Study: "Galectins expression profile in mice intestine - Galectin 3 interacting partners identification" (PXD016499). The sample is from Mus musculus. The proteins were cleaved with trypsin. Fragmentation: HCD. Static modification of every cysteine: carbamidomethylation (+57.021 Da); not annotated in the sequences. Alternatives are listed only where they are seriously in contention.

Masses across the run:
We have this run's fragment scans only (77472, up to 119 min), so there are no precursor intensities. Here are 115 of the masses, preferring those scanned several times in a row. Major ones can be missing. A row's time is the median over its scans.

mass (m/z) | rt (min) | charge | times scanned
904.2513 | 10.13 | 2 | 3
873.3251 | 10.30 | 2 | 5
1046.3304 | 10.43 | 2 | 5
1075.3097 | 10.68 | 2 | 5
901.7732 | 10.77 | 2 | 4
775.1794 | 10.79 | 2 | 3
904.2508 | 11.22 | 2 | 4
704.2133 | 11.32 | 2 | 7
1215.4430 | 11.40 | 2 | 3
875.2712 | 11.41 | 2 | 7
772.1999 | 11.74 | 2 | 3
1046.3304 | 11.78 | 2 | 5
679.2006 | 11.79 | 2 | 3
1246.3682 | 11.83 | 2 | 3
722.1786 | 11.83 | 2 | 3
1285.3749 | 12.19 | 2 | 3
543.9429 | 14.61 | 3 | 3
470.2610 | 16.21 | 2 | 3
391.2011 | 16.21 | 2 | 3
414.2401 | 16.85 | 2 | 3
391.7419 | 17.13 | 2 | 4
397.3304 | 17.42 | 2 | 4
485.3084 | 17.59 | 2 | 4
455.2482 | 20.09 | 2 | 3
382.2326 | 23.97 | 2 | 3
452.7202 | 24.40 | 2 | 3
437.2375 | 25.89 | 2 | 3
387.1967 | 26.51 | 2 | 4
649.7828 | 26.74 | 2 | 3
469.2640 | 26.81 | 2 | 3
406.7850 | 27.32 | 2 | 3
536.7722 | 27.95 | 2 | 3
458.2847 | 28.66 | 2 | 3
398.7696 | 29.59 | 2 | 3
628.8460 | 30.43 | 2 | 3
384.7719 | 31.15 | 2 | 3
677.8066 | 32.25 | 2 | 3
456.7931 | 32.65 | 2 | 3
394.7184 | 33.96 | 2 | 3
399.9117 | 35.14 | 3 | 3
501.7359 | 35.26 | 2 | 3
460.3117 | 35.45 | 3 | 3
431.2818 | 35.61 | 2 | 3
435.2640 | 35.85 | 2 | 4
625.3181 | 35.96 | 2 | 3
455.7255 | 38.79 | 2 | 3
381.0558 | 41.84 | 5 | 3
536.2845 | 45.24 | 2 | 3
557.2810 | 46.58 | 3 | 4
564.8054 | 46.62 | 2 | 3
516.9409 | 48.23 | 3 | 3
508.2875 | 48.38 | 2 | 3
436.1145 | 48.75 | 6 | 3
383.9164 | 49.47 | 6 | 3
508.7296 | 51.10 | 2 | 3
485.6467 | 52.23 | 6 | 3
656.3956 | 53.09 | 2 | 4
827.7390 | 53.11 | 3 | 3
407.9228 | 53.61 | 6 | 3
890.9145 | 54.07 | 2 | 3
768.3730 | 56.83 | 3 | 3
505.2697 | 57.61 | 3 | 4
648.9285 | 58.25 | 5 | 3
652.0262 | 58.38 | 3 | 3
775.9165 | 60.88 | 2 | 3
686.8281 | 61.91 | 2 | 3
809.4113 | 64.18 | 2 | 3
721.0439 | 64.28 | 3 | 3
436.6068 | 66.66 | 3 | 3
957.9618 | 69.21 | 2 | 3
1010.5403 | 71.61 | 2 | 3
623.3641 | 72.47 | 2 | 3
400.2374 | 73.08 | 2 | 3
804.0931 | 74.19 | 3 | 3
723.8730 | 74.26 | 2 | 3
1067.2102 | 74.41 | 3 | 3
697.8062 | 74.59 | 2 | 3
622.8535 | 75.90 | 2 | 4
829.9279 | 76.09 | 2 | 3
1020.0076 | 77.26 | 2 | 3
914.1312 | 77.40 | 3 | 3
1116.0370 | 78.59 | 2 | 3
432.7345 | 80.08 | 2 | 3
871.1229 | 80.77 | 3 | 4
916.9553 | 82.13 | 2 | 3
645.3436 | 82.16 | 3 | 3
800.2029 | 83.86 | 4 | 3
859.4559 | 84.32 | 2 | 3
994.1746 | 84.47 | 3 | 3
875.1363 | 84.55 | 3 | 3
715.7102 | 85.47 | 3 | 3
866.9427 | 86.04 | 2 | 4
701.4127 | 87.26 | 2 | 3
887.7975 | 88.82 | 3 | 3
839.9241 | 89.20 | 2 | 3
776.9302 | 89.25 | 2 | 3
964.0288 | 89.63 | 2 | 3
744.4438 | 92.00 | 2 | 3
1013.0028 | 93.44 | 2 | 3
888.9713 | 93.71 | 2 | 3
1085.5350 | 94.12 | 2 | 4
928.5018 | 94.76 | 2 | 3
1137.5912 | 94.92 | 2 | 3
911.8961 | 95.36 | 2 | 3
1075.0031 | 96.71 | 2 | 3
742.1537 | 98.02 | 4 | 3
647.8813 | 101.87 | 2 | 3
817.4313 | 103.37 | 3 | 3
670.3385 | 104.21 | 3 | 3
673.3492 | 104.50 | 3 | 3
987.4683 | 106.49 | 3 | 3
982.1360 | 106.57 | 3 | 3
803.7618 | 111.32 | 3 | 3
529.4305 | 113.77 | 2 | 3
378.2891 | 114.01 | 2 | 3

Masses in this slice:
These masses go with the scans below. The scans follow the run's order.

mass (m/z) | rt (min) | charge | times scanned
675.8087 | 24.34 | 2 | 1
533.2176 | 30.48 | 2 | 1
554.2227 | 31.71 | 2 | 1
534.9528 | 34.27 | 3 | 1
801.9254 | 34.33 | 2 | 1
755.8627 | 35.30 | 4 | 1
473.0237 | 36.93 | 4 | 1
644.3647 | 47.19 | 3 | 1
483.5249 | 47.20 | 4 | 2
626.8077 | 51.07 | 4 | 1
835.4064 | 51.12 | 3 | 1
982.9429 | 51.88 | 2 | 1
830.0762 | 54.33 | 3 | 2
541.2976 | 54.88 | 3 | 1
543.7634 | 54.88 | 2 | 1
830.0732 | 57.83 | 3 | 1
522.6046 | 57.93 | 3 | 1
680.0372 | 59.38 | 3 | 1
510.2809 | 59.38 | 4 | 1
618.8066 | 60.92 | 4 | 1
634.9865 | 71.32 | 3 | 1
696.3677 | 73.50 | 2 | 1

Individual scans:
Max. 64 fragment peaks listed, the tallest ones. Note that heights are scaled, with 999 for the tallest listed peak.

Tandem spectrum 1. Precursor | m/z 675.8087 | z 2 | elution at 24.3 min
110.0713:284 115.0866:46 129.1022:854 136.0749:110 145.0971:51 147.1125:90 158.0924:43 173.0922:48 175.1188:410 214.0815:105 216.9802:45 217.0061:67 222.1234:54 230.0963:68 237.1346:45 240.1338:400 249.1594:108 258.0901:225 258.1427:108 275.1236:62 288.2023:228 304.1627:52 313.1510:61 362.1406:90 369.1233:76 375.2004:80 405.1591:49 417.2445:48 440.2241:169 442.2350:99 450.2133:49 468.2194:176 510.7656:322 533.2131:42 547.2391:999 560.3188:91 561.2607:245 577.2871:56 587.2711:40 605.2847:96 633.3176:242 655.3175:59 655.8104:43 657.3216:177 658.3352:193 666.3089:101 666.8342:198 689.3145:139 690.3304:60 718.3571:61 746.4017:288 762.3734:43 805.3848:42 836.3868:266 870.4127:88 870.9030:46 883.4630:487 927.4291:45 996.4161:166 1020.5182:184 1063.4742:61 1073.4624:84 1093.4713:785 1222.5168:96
Assigned peaks: 175.12 [y1 +R], 304.16 [y2 +E], 375.20 [y3 +A], 561.26 [y5 +GE], 689.31 [y6 +Q], 836.39 [y7 +F], 996.42 [y8 +C], 1093.47 [y9 +P], 547.24 [y9++], 1222.52 [y10 +E], 258.14 [b2 +KE], 158.09 [y1-NH3], 240.13 [b2-H2O], 405.16 [internal PCF], 533.21 [internal PCFQ]
Peptide candidates: {"KEPCFQGEAER": 0.99}
Probably mixed in: GSSVHHLSEELR, charge 2, m/z 675.84; its peaks: 288.20 [y2], 417.24 [y3], 468.22 [b5], 633.32 [y5], 718.36 [b7], 746.40 [y6], 883.46 [y7], 1020.52 [y8], 1063.47 [b10]

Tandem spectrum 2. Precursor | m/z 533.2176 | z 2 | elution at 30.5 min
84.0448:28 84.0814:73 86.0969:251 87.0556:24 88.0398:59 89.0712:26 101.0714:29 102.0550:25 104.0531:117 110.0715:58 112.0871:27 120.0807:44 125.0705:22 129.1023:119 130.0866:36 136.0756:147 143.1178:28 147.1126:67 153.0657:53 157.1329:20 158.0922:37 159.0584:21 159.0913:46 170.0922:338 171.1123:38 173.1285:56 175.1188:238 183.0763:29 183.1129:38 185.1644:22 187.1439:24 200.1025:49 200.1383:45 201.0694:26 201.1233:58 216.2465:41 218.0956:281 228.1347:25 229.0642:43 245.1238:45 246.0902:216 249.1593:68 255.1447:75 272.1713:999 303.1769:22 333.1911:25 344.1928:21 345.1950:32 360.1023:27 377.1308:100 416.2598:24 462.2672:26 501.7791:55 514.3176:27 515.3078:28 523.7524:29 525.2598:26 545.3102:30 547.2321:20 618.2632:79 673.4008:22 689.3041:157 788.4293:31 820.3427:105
Assigned peaks: 175.12 [y1 +R], 272.17 [y2 +P], 547.23 [y4 +CD], 618.26 [y5 +A], 689.30 [y6 +A], 820.34 [y7 +M], 246.09 [b2 +NM], 377.13 [b3 +M], 158.09 [y1-NH3], 255.14 [y2-NH3], 229.06 [b2-NH3], 360.10 [b3-NH3], 87.06 [a1], 218.10 [a2], 88.04 [immonium D], 104.05 [immonium M], 112.09 [immonium R-NH3]
Peptide candidates: {"NMMAACDPR": 0.99}
Probably mixed in: YLDKELAGR, charge 2, m/z 532.79; its peaks: 303.18 [y3], 416.26 [y4], 673.40 [y6], 788.43 [y7]

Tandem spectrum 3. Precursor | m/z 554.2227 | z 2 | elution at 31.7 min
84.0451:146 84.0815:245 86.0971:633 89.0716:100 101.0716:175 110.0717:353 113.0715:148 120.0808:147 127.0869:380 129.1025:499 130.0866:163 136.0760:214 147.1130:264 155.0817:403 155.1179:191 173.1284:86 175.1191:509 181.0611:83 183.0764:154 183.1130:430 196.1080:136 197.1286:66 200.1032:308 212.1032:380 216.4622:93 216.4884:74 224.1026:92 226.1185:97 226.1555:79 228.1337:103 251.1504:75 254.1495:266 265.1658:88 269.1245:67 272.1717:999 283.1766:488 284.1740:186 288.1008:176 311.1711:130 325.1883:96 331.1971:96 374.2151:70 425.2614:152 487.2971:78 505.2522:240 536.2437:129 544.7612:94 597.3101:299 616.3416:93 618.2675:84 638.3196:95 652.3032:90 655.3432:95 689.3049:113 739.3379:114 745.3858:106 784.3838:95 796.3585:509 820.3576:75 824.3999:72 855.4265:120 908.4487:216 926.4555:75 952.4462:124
Compared with scan 2, this peptide measures about 42.01 Da heavier. Shared peaks include scan 2's y1, y2, y5 and y6. Shifted by that mass: scan 2's b2 to 288.10.
Assigned peaks: 175.12 [y1 +R], 272.17 [y2 +P], 618.27 [y5 +ACD], 689.30 [y6 +A], 288.10 [b2 +(+26.02)-NM(+15.99)], 224.10 [b2-CH4SO], 113.07 [a1]
Peptide candidates: {"(+26.02)-NM(+15.99)MAACDPR": 0.85, "other": 0.15}

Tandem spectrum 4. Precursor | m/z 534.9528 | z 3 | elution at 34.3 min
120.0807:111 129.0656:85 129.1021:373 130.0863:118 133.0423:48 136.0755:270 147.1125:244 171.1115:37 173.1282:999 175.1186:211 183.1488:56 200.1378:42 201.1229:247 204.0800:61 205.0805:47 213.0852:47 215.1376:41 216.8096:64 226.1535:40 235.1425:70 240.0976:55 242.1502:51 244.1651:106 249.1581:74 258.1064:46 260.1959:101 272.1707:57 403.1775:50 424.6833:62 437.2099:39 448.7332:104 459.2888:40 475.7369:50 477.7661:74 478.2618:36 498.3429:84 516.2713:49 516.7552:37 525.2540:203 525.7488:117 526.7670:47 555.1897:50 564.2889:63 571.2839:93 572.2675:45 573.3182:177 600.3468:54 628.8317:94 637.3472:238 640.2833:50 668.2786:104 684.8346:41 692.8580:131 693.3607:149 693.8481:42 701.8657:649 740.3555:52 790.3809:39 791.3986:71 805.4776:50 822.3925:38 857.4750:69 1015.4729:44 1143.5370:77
Assigned peaks: 147.11 [y1 +K], 260.20 [y2 +I], 459.29 [y4 +AQ], 573.32 [y10++], 637.35 [y11++ +Q], 701.87 [y12++ +E], 201.12 [b2 +SL], 129.10 [y1-H2O], 130.09 [y1-NH3], 628.83 [y11-NH3++], 692.86 [y12-H2O++], 173.13 [a2], 240.10 [internal EQ-H2O], 242.15 [internal QI], 258.11 [internal EQ], 693.36 [y12-H2O++ M+1]
Peptide candidates: {"SLEQSNSRLEAQIK": 0.90}

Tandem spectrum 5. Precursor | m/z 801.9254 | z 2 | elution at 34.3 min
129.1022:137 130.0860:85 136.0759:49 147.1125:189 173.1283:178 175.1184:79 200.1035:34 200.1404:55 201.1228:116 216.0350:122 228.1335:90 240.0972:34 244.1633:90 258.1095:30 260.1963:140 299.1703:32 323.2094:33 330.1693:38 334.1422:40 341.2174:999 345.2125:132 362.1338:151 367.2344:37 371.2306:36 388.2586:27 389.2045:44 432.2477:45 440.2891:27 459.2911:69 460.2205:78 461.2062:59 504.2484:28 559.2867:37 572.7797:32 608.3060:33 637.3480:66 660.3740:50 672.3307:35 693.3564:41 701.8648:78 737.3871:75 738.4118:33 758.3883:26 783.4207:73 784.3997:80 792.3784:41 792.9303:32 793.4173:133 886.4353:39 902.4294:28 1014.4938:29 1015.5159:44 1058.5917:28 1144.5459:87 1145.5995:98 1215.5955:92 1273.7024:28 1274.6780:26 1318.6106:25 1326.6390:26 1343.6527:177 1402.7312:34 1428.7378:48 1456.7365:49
The same neutral mass as scan 4, at another charge and at about the same time. The peaks in common include scan 4's b2, y1, y2, y4, y11++ and y12++.
Assigned peaks: 147.11 [y1 +K], 260.20 [y2 +I], 388.26 [y3 +Q], 459.29 [y4 +A], 1058.59 [y9], 637.35 [y11++ +QS], 1402.73 [y12 +E], 701.86 [y12++], 201.12 [b2 +SL], 330.17 [b3 +E], 902.43 [b8], 1015.52 [b9 +L], 1144.55 [b10 +E], 572.78 [b10++], 1215.60 [b11 +A], 608.31 [b11++], 1343.65 [b12 +Q], 672.33 [b12++], 1456.74 [b13 +I], 129.10 [y1-H2O], 130.09 [y1-NH3], 371.23 [y3-NH3], 693.36 [y12-NH3++], 1326.64 [b12-NH3], 173.13 [a2], 1428.74 [a13], 793.42 [precursor-NH3++]
Peptide candidates: {"SLEQSNSRLEAQIK": 0.99}

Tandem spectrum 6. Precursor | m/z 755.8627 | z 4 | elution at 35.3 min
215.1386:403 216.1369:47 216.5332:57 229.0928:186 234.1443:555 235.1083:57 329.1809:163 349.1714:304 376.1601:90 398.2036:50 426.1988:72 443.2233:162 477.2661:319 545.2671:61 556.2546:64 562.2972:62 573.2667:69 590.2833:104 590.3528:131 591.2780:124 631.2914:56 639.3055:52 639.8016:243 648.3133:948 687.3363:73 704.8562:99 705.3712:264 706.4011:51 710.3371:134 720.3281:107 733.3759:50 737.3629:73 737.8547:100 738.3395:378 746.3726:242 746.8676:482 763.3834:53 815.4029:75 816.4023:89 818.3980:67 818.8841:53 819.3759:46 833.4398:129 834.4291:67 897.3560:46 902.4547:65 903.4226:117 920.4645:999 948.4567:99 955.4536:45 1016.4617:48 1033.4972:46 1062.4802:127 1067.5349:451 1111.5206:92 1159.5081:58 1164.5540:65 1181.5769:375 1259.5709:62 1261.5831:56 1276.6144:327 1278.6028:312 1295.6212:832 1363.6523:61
Assigned peaks: no assignments
Peptide candidates: no confident match

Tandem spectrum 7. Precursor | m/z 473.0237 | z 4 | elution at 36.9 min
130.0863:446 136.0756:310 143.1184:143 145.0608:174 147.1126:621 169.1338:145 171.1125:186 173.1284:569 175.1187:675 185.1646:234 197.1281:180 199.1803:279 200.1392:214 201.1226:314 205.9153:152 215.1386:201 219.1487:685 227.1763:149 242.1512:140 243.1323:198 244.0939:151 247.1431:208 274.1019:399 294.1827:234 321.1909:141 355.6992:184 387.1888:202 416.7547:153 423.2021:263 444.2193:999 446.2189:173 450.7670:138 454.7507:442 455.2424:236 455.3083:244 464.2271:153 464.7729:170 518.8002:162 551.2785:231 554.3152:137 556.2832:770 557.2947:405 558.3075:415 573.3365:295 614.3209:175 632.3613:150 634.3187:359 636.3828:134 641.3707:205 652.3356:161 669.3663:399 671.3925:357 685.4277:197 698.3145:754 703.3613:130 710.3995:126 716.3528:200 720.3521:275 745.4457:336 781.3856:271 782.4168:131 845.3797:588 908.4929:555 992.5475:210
Assigned peaks: 175.12 [y1 +R], 573.34 [y5], 710.40 [y6 +H], 355.70 [y6++], 908.49 [y8 +PT], 454.75 [y8++], 518.80 [y9++ +K], 554.32 [y10++ +A], 556.28 [b5], 669.37 [b6 +L], 652.34 [b6-NH3], 641.37 [a6]
Peptide candidates: {"LRDNGLLAKPTHGDIIR": 0.99}

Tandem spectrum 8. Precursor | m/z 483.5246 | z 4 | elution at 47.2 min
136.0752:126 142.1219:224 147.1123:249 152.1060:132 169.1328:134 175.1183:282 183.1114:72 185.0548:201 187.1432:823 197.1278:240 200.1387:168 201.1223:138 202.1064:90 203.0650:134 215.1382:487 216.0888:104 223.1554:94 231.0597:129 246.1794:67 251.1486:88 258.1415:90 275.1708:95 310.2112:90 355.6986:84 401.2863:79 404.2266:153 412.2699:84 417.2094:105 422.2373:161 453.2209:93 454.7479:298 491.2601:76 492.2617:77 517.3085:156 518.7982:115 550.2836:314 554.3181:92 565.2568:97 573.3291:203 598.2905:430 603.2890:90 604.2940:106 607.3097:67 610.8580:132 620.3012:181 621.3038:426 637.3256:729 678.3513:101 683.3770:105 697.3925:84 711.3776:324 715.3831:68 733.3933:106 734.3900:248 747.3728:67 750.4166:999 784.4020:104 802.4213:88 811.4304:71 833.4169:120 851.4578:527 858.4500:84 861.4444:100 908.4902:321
Against scan 7, the neutral mass is about 42.00 Da heavier. Recurring here: that scan's y1, y5, y6++, y8, y8++, y9++ and y10++. Shifted by that mass: that scan's b5 to 598.29, b6 to 711.38.
Assigned peaks: 175.12 [y1 +R], 401.29 [y3 +II], 573.33 [y5 +GD], 355.70 [y6++ +H], 811.43 [y7 +T], 908.49 [y8 +P], 454.75 [y8++], 518.80 [y9++ +K], 554.32 [y10++ +A], 610.86 [y11++ +L], 598.29 [b5], 711.38 [b6 +L], 404.23 [b7-NH3++], 683.38 [a6]
Peptide candidates: {"(+42.01)-LRDNGLLAKPTHGDIIR": 0.55, "other": 0.45}

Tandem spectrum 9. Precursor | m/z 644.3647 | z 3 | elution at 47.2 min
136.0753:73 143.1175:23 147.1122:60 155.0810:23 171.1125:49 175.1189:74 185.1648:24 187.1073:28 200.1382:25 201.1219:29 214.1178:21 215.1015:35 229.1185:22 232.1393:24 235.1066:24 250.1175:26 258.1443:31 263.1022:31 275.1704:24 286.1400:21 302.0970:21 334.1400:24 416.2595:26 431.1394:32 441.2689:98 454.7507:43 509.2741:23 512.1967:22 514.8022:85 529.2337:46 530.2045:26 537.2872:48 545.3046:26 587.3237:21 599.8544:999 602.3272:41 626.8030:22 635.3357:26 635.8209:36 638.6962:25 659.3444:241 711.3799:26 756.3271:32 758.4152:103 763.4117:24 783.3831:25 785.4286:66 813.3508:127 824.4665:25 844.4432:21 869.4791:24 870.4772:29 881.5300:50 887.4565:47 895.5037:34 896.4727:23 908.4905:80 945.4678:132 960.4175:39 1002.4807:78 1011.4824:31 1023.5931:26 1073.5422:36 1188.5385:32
Assigned peaks: 175.12 [y1 +R], 908.49 [y8], 454.75 [y8++], 214.12 [b3++ +(+42.01)-LRD], 711.38 [b6 +NGL], 824.47 [b7 +L], 895.50 [b8 +A], 1023.59 [b9 +K], 545.30 [y10-H2O++], 870.48 [b16-NH3++], 638.70 [precursor-NH3+++]
Peptide candidates: {"(+42.01)-LRDNGLLAKPTHGDIIR": 0.25, "other": 0.75}

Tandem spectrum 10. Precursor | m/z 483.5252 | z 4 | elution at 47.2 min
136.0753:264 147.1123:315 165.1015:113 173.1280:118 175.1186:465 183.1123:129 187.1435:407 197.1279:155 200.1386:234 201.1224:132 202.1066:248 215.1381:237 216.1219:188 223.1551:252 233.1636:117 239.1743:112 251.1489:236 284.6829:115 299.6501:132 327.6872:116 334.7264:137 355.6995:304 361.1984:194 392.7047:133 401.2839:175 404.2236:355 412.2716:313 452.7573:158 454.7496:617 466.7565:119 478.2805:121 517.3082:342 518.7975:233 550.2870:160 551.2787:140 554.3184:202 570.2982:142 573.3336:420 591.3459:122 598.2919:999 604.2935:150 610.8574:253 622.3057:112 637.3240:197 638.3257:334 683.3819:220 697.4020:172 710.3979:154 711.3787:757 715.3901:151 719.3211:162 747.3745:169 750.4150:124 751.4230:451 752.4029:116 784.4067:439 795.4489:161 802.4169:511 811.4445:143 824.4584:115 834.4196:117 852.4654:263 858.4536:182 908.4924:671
Against scan 7, the neutral mass is about 42.01 Da heavier. The peaks in common include scan 7's y1, y5, y6, y6++, y8, y8++, y9++ and y10++. Moved by the same mass: that scan's b5 to 598.29, b6 to 711.38.
Assigned peaks: 175.12 [y1 +R], 401.28 [y3 +II], 573.33 [y5 +GD], 710.40 [y6 +H], 355.70 [y6++], 811.44 [y7 +T], 908.49 [y8 +P], 454.75 [y8++], 518.80 [y9++ +K], 554.32 [y10++ +A], 610.86 [y11++ +L], 598.29 [b5], 299.65 [b5++], 711.38 [b6 +L], 824.46 [b7 +L], 404.22 [b7-NH3++], 570.30 [a5], 683.38 [a6]
Peptide candidates: {"(+42.01)-LRDNGLLAKPTHGDIIR": 0.60, "other": 0.40}

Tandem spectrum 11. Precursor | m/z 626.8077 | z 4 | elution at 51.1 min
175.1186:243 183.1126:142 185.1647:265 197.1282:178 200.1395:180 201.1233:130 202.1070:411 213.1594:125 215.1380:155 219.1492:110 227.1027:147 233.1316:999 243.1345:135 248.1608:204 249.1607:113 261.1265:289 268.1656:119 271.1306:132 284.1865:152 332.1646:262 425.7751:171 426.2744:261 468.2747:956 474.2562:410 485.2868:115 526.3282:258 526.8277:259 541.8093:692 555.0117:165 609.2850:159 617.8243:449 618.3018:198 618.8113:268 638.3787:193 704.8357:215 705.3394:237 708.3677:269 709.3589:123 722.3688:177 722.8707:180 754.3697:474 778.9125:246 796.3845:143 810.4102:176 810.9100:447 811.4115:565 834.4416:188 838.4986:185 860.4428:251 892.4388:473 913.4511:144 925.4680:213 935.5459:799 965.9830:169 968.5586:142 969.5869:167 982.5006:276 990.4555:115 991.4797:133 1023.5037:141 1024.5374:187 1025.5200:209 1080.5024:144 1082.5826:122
Assigned peaks: 248.16 [y2 +TK], 474.26 [y4 +PE], 708.37 [y6 +PH], 704.84 [y13++], 754.37 [y14++ +V], 810.91 [y15++ +I], 892.44 [y16++ +Y], 965.98 [y17++ +F], 261.13 [b2 +M(+15.99)I], 332.16 [b3 +A], 722.37 [y14-CH4SO++], 778.91 [y15-CH4SO++], 860.44 [y16-CH4SO++], 197.13 [b2-CH4SO], 268.17 [b3-CH4SO], 233.13 [a2], 705.34 [y13++ M+1], 722.87 [y14-CH4SO++ M+1], 811.41 [y15++ M+1]
Peptide candidates: {"M(+15.99)IAGANFYIVGRDPAGM(+15.99)PHPETK": 0.99}

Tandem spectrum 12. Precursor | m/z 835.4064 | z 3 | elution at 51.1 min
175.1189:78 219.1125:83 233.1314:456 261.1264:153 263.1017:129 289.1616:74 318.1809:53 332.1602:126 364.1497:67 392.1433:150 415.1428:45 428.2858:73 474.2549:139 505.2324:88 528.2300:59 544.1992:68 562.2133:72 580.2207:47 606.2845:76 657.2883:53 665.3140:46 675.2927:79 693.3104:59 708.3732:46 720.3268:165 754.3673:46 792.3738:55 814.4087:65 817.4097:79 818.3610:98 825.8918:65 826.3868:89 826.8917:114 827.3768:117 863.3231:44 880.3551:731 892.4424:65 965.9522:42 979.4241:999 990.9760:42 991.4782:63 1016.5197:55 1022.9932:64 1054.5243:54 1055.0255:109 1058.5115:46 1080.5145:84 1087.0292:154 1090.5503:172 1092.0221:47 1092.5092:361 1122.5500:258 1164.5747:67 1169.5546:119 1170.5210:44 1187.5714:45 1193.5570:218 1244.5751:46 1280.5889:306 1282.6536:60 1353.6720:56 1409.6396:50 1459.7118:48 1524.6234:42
Same neutral mass as scan 11, in a different charge state and at about the same time. Recurring here: that scan's b2, b3, y4, y6, y14++ and y16++.
Assigned peaks: 474.25 [y4], 708.37 [y6 +PH], 1080.51 [y10], 754.37 [y14++], 892.44 [y16++ +YI], 1022.99 [y18++ +NF], 1058.51 [y19++ +A], 1087.03 [y20++ +G], 1122.55 [y21++ +A], 261.13 [b2 +M(+15.99)I], 332.16 [b3 +A], 1016.52 [y10-CH4SO], 1055.03 [y20-CH4SO++], 1090.55 [y21-CH4SO++], 233.13 [a2]
Peptide candidates: {"M(+15.99)IAGANFYIVGRDPAGM(+15.99)PHPETK": 0.90}
Probably mixed in: FDESTIVCNTSEGGR, charge 2, m/z 836.37; its peaks: 175.12 [y1], 263.10 [b2], 289.16 [y3], 392.14 [b3], 505.23 [y5], 580.22 [b5], 606.28 [y6], 693.31 [b6], 720.33 [y7], 792.37 [b7], 880.36 [y8], 979.42 [y9], 1092.51 [y10], 1193.56 [y11], 1280.59 [y12], 1409.64 [y13]

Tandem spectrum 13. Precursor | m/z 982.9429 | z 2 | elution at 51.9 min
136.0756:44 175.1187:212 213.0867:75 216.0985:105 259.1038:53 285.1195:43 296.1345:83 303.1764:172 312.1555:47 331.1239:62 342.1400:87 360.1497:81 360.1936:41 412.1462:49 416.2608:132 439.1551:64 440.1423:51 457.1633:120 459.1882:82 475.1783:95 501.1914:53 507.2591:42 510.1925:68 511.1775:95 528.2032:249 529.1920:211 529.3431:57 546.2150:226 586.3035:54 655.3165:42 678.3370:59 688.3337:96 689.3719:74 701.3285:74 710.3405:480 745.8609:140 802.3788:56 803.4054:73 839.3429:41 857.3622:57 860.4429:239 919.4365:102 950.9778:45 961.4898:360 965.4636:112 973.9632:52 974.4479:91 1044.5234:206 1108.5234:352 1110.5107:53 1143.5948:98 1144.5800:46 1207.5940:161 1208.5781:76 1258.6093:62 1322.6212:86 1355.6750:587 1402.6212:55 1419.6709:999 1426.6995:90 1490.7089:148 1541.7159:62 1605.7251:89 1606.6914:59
Assigned peaks: 175.12 [y1 +R], 303.18 [y2 +Q], 416.26 [y3 +L], 529.34 [y4 +L], 689.37 [y5 +C], 860.44 [y7 +GN], 961.49 [y8 +T], 1108.52 [y9 +M(+15.99)], 1207.59 [y10 +V], 1322.62 [y11 +D], 1419.67 [y12 +P], 710.34 [y12++], 1490.71 [y13 +A], 745.86 [y13++], 1605.73 [y14 +D], 259.10 [b3 +GSN], 360.15 [b4 +T], 475.18 [b5 +D], 546.22 [b6 +A], 857.36 [b9 +PDV], 1044.52 [y9-CH4SO], 1143.59 [y10-CH4SO], 1355.68 [y12-CH4SO], 678.34 [y12-CH4SO++], 701.33 [y12-H2O++], 342.14 [b4-H2O], 457.16 [b5-H2O], 528.20 [b6-H2O], 529.19 [b6-NH3], 839.34 [b9-H2O], 213.09 [internal PD], 216.10 [internal NT], 312.16 [internal PDV], 331.12 [internal NTD], 459.19 [internal PDVM(+15.99)]
Peptide candidates: {"GSNTDAPDVM(+15.99)TGNCLLQR": 0.99}

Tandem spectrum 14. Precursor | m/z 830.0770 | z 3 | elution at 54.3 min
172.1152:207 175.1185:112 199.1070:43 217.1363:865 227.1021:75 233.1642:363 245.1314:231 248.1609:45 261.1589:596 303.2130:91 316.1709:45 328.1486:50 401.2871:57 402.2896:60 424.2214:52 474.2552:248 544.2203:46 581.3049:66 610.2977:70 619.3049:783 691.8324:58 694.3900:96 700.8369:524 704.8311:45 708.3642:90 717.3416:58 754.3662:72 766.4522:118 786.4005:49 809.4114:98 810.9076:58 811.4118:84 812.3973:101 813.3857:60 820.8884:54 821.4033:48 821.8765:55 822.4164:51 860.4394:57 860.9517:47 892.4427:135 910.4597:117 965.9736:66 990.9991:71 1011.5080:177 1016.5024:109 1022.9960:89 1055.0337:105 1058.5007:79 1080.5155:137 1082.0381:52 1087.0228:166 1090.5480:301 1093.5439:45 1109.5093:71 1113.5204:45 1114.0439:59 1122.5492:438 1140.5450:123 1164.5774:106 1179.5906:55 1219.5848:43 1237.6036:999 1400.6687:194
Against scan 12, this peptide measures about 15.99 Da lighter. Recurring here: that scan's y6, y10, y14++, y16++, y18++, y19++, y20++ and y21++. Moved by the same mass: scan 12's b2 to 245.13, b3 to 316.17.
Assigned peaks: 248.16 [y2 +TK], 474.26 [y4 +PE], 708.36 [y6 +PH], 1080.52 [y10], 704.83 [y13++ +GRD], 754.37 [y14++ +V], 810.91 [y15++ +I], 892.44 [y16++ +Y], 965.97 [y17++ +F], 1023.00 [y18++ +N], 1058.50 [y19++ +A], 1087.02 [y20++ +G], 1122.55 [y21++ +A], 245.13 [b2 +MI], 316.17 [b3 +A], 860.44 [y16-CH4SO++], 991.00 [y18-CH4SO++], 1090.55 [y21-CH4SO++], 1114.04 [y21-NH3++], 217.14 [a2], 328.15 [internal PET], 424.22 [internal FYI], 811.41 [y15++ M+1]
Peptide candidates: {"MIAGANFYIVGRDPAGM(+15.99)PHPETK": 0.99}

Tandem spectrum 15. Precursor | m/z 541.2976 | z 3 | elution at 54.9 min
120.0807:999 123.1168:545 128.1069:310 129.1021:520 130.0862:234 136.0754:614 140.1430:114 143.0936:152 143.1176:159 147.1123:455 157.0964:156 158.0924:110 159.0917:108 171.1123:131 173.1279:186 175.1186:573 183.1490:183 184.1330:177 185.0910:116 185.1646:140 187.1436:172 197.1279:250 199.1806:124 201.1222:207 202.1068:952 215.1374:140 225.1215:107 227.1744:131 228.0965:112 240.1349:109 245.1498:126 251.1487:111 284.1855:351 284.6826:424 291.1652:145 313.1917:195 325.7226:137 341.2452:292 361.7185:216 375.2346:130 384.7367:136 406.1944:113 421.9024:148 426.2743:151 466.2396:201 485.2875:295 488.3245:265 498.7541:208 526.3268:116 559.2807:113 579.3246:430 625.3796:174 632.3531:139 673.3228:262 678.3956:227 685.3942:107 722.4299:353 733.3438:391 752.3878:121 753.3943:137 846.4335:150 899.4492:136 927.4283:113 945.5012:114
Assigned peaks: 175.12 [y1 +R], 375.23 [y3 +SL], 488.32 [y4 +L], 625.38 [y5 +H], 313.19 [y5++], 722.43 [y6 +P], 361.72 [y6++], 632.35 [y11++], 753.39 [b8], 158.09 [y1-NH3], 228.10 [b3-H2O], 120.08 [immonium F]
Peptide candidates: {"ASSLHGSLFPHLSLR": 0.99}

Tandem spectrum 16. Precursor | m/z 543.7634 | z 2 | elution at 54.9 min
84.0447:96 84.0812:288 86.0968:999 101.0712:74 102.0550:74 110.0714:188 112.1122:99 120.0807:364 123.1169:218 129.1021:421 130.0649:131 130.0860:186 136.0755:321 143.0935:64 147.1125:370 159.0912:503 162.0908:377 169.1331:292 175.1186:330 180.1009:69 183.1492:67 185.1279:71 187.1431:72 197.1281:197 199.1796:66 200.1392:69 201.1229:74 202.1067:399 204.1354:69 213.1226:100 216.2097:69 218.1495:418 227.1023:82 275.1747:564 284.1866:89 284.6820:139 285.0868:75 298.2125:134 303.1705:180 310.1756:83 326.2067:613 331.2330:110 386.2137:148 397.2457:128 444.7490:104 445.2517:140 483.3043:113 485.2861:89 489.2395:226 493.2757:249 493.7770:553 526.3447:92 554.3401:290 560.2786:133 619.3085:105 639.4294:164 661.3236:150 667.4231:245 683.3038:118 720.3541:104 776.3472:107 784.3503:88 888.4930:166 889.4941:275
Assigned peaks: 147.11 [y1 +K], 310.18 [y2 +Y], 683.30 [y5 +PM(+15.99)E], 784.35 [y6 +T], 303.17 [b2 +(+26.02)-IY], 129.10 [y1-H2O], 130.09 [y1-NH3], 619.31 [y5-CH4SO], 720.35 [y6-CH4SO], 112.11 [a1], 275.17 [a2], 84.04 [immonium E-H2O], 84.08 [immonium K-NH3], 86.10 [immonium L/I], 102.06 [immonium E], 136.08 [immonium Y]
Peptide candidates: {"(+26.02)-IYTPM(+15.99)EYK": 0.50, "other": 0.50}

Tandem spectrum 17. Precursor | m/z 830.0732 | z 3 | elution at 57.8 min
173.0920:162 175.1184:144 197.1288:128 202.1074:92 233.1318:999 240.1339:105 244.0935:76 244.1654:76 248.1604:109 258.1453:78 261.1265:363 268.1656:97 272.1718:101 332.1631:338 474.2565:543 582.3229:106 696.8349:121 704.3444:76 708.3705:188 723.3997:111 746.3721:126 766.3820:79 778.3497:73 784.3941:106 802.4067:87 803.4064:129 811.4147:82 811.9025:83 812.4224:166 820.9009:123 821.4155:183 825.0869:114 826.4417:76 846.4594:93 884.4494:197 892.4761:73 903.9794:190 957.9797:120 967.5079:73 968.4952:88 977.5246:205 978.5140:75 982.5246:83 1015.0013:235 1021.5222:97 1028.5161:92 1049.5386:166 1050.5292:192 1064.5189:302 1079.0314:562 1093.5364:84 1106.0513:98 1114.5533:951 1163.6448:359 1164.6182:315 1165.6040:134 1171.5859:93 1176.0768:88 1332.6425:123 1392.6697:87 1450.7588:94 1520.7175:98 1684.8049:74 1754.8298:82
Same precursor as scan 14, but 3 min later. A modification may sit on another residue here, which would move the fragments between the two sites. Shared peaks include that scan's y2, y4 and y6.
Assigned peaks: 248.16 [y2 +TK], 474.26 [y4 +PE], 708.37 [y6 +PH], 1064.52 [y10], 1392.67 [y13 +GRD], 696.83 [y13++], 746.37 [y14++ +V], 884.45 [y16++ +YI], 957.98 [y17++ +F], 1015.00 [y18++ +N], 1050.53 [y19++ +A], 1079.03 [y20++ +G], 1114.55 [y21++ +A], 261.13 [b2 +M(+15.99)I], 332.16 [b3 +A], 197.13 [b2-CH4SO], 268.17 [b3-CH4SO], 704.34 [b13-NH3++], 233.13 [a2]
Peptide candidates: {"M(+15.99)IAGANFYIVGRDPAGMPHPETK": 0.99}

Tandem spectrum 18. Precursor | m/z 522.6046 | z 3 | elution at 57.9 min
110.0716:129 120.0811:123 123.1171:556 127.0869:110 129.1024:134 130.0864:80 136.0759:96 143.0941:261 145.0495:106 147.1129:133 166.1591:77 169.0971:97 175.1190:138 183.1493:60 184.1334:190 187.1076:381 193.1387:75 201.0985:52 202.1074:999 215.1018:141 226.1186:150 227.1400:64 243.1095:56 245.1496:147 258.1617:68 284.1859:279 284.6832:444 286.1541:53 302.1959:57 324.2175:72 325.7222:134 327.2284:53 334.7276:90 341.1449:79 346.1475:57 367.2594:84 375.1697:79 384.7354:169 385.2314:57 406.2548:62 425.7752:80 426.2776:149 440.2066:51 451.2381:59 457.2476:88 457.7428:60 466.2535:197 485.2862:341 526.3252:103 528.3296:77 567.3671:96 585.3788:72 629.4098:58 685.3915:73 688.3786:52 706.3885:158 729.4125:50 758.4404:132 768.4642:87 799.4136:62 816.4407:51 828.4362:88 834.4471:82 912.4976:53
Assigned peaks: 147.11 [y1 +K], 799.41 [y7], 912.50 [y8 +I], 451.24 [y12+++], 215.10 [b2 +VD], 129.10 [y1-H2O], 130.09 [y1-NH3], 187.11 [a2], 110.07 [immonium H]
Peptide candidates: {"VDPDQVILSHSPMK": 0.90}

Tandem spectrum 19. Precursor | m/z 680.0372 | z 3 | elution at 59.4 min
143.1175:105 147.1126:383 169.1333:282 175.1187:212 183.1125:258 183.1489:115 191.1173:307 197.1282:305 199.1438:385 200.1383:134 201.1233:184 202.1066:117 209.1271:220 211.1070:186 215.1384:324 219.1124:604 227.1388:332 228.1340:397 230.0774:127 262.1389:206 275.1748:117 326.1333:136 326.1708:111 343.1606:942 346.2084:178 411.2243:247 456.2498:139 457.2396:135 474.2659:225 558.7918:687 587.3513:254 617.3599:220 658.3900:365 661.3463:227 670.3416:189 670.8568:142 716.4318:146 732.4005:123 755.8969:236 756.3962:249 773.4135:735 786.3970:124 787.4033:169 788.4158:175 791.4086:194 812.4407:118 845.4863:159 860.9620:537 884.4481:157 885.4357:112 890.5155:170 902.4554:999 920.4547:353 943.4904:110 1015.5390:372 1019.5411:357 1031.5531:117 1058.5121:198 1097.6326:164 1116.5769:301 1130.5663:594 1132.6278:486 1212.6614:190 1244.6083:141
Assigned peaks: 147.11 [y1 +K], 617.36 [y6], 716.43 [y7 +V], 845.49 [y8 +E], 1031.55 [y10 +DA], 755.90 [y14++], 812.44 [y15++ +L], 860.96 [y16++ +P], 219.11 [b2 +FA], 191.12 [a2], 756.40 [y14++ M+1]
Peptide candidates: {"FAVPLHVDKDAEVGSNLVK": 0.99}
Probably mixed in: LNDLEDALQQAK, charge 2, m/z 679.35; its peaks: 228.13 [b2], 343.16 [b3], 346.21 [y3], 474.27 [y4], 587.35 [y5], 658.39 [y6], 773.41 [y7], 902.46 [y8], 1015.54 [y9], 1130.57 [y10], 1244.61 [y11]

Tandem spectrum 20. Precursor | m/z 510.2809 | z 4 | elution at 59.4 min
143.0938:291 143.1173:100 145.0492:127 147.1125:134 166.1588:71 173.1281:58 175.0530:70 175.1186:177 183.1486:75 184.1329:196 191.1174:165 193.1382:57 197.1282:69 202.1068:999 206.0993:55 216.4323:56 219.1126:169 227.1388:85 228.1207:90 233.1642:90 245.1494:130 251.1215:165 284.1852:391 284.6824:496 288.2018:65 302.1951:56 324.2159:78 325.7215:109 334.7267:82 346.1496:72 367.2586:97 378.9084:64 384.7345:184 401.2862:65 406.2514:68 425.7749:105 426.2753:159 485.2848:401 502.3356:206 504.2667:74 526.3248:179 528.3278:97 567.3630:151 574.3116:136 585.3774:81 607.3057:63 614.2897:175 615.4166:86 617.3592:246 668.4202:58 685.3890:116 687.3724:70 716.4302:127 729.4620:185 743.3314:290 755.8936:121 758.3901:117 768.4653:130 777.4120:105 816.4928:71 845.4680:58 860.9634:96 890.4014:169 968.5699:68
The same neutral mass as scan 19, in a different charge state and at about the same time. Recurring here: scan 19's b2, y1, y6, y7, y8, y14++ and y16++.
Assigned peaks: 147.11 [y1 +K], 617.36 [y6], 716.43 [y7 +V], 845.47 [y8 +E], 687.37 [y13++], 755.89 [y14++ +H], 504.27 [y14+++], 860.96 [y16++ +PL], 574.31 [y16+++], 219.11 [b2 +FA], 191.12 [a2]
Peptide candidates: {"FAVPLHVDKDAEVGSNLVK": 0.90}

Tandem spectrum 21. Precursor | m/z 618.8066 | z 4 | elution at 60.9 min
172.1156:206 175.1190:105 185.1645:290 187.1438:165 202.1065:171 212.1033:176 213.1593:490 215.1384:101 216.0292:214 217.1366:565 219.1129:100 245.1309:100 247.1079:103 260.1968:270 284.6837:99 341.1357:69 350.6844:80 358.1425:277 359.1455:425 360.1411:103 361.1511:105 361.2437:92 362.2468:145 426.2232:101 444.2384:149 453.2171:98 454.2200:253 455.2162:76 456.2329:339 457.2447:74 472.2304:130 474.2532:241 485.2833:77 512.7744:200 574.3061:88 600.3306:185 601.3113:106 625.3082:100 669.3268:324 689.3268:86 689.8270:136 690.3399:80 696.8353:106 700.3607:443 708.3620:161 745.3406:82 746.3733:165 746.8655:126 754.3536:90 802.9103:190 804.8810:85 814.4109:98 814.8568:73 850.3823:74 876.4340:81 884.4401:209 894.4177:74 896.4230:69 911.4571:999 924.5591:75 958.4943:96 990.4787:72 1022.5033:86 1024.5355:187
Against scan 17, the neutral mass is about 16.00 Da lighter. Shared peaks include scan 17's y4, y6, y13++, y14++ and y16++. Moved by the same mass: that scan's b2 to 245.13.
Assigned peaks: 474.25 [y4], 708.36 [y6 +PH], 896.42 [y8 +GM], 696.84 [y13++], 746.37 [y14++ +V], 802.91 [y15++ +I], 884.44 [y16++ +Y], 245.13 [b2 +MI], 850.38 [b8-H2O], 217.14 [a2]
Peptide candidates: {"MIAGANFYIVGRDPAGMPHPETK": 0.90}

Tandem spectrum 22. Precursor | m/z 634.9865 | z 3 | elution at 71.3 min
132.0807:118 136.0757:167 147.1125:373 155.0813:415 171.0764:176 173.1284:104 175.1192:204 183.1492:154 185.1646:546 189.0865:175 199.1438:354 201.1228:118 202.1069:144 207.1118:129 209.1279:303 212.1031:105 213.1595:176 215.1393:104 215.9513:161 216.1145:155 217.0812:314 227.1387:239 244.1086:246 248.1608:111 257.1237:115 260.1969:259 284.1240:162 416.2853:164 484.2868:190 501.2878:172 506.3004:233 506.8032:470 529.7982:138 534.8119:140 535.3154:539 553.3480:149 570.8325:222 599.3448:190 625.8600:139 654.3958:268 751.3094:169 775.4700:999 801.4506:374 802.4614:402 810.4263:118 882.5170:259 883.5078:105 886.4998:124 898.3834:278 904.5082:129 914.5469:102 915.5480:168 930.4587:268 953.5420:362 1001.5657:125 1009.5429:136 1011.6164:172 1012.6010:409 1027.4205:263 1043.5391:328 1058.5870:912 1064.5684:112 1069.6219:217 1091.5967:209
Assigned peaks: 147.11 [y1 +K], 248.16 [y2 +T], 484.29 [y4 +HV], 953.54 [y9], 217.08 [b2 +TD], 1064.57 [y10-NH3], 189.09 [a2]
Peptide candidates: {"TDEELSFQAGDLLHVTK": 0.90}
Probably mixed in: VIGPEPTGFLLK, charge 2, m/z 635.87; its peaks: 213.16 [b2], 260.20 [y2], 775.47 [y7], 904.51 [y8], 1001.57 [y9], 1058.59 [y10]

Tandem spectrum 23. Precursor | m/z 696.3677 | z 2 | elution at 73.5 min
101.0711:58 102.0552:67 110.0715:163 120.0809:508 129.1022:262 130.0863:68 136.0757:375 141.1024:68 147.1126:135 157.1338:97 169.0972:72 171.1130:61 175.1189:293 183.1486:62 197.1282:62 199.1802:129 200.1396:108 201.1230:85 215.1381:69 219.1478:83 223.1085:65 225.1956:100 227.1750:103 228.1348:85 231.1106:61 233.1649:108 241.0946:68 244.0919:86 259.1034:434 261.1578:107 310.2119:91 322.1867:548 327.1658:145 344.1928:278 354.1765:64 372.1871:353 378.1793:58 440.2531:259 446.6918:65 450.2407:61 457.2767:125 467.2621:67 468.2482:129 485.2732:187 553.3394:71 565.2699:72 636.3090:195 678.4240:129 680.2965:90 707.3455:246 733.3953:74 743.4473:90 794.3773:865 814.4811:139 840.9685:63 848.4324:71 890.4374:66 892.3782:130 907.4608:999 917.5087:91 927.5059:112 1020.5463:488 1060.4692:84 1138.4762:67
Assigned peaks: 175.12 [y1 +R], 322.19 [y2 +F], 565.27 [y4 +QD], 636.31 [y5 +A], 707.35 [y6 +A], 354.18 [y6++], 794.38 [y7 +S], 907.46 [y8 +L], 1020.55 [y9 +L], 259.10 [b3 +GSN], 372.19 [b4 +L], 485.27 [b5 +L], 890.44 [y8-NH3], 241.09 [b3-H2O], 467.26 [b5-H2O], 468.25 [b5-NH3], 231.11 [a3], 344.19 [a4], 457.28 [a5], 199.18 [internal LL-CO], 200.14 [internal NL-CO], 201.12 [internal LS], 227.18 [internal LL], 228.13 [internal NL], 244.09 [internal QD], 101.07 [immonium Q], 120.08 [immonium F]
Peptide candidates: {"GSNLLLSAAQDFR": 0.99}

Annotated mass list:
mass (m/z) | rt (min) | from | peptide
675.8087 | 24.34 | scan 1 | KEPCFQGEAER
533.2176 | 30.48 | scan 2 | NMMAACDPR
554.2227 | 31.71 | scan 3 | (+26.02)-NM(+15.99)MAACDPR
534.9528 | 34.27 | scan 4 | SLEQSNSRLEAQIK
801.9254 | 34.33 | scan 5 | SLEQSNSRLEAQIK
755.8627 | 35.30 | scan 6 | unknown
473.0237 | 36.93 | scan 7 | LRDNGLLAKPTHGDIIR
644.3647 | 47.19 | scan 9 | (+42.01)-LRDNGLLAKPTHGDIIR (only a guess)
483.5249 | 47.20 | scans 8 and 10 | (+42.01)-LRDNGLLAKPTHGDIIR (uncertain)
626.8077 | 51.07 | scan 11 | M(+15.99)IAGANFYIVGRDPAGM(+15.99)PHPETK
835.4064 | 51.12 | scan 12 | M(+15.99)IAGANFYIVGRDPAGM(+15.99)PHPETK
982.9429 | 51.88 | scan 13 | GSNTDAPDVM(+15.99)TGNCLLQR
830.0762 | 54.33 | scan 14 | MIAGANFYIVGRDPAGM(+15.99)PHPETK
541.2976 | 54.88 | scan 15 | ASSLHGSLFPHLSLR
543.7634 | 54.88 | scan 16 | (+26.02)-IYTPM(+15.99)EYK (only a guess)
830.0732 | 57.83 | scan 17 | M(+15.99)IAGANFYIVGRDPAGMPHPETK
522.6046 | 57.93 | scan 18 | VDPDQVILSHSPMK
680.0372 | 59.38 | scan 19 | FAVPLHVDKDAEVGSNLVK
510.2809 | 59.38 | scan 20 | FAVPLHVDKDAEVGSNLVK
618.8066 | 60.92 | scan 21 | MIAGANFYIVGRDPAGMPHPETK
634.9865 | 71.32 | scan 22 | TDEELSFQAGDLLHVTK
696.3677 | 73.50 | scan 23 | GSNLLLSAAQDFR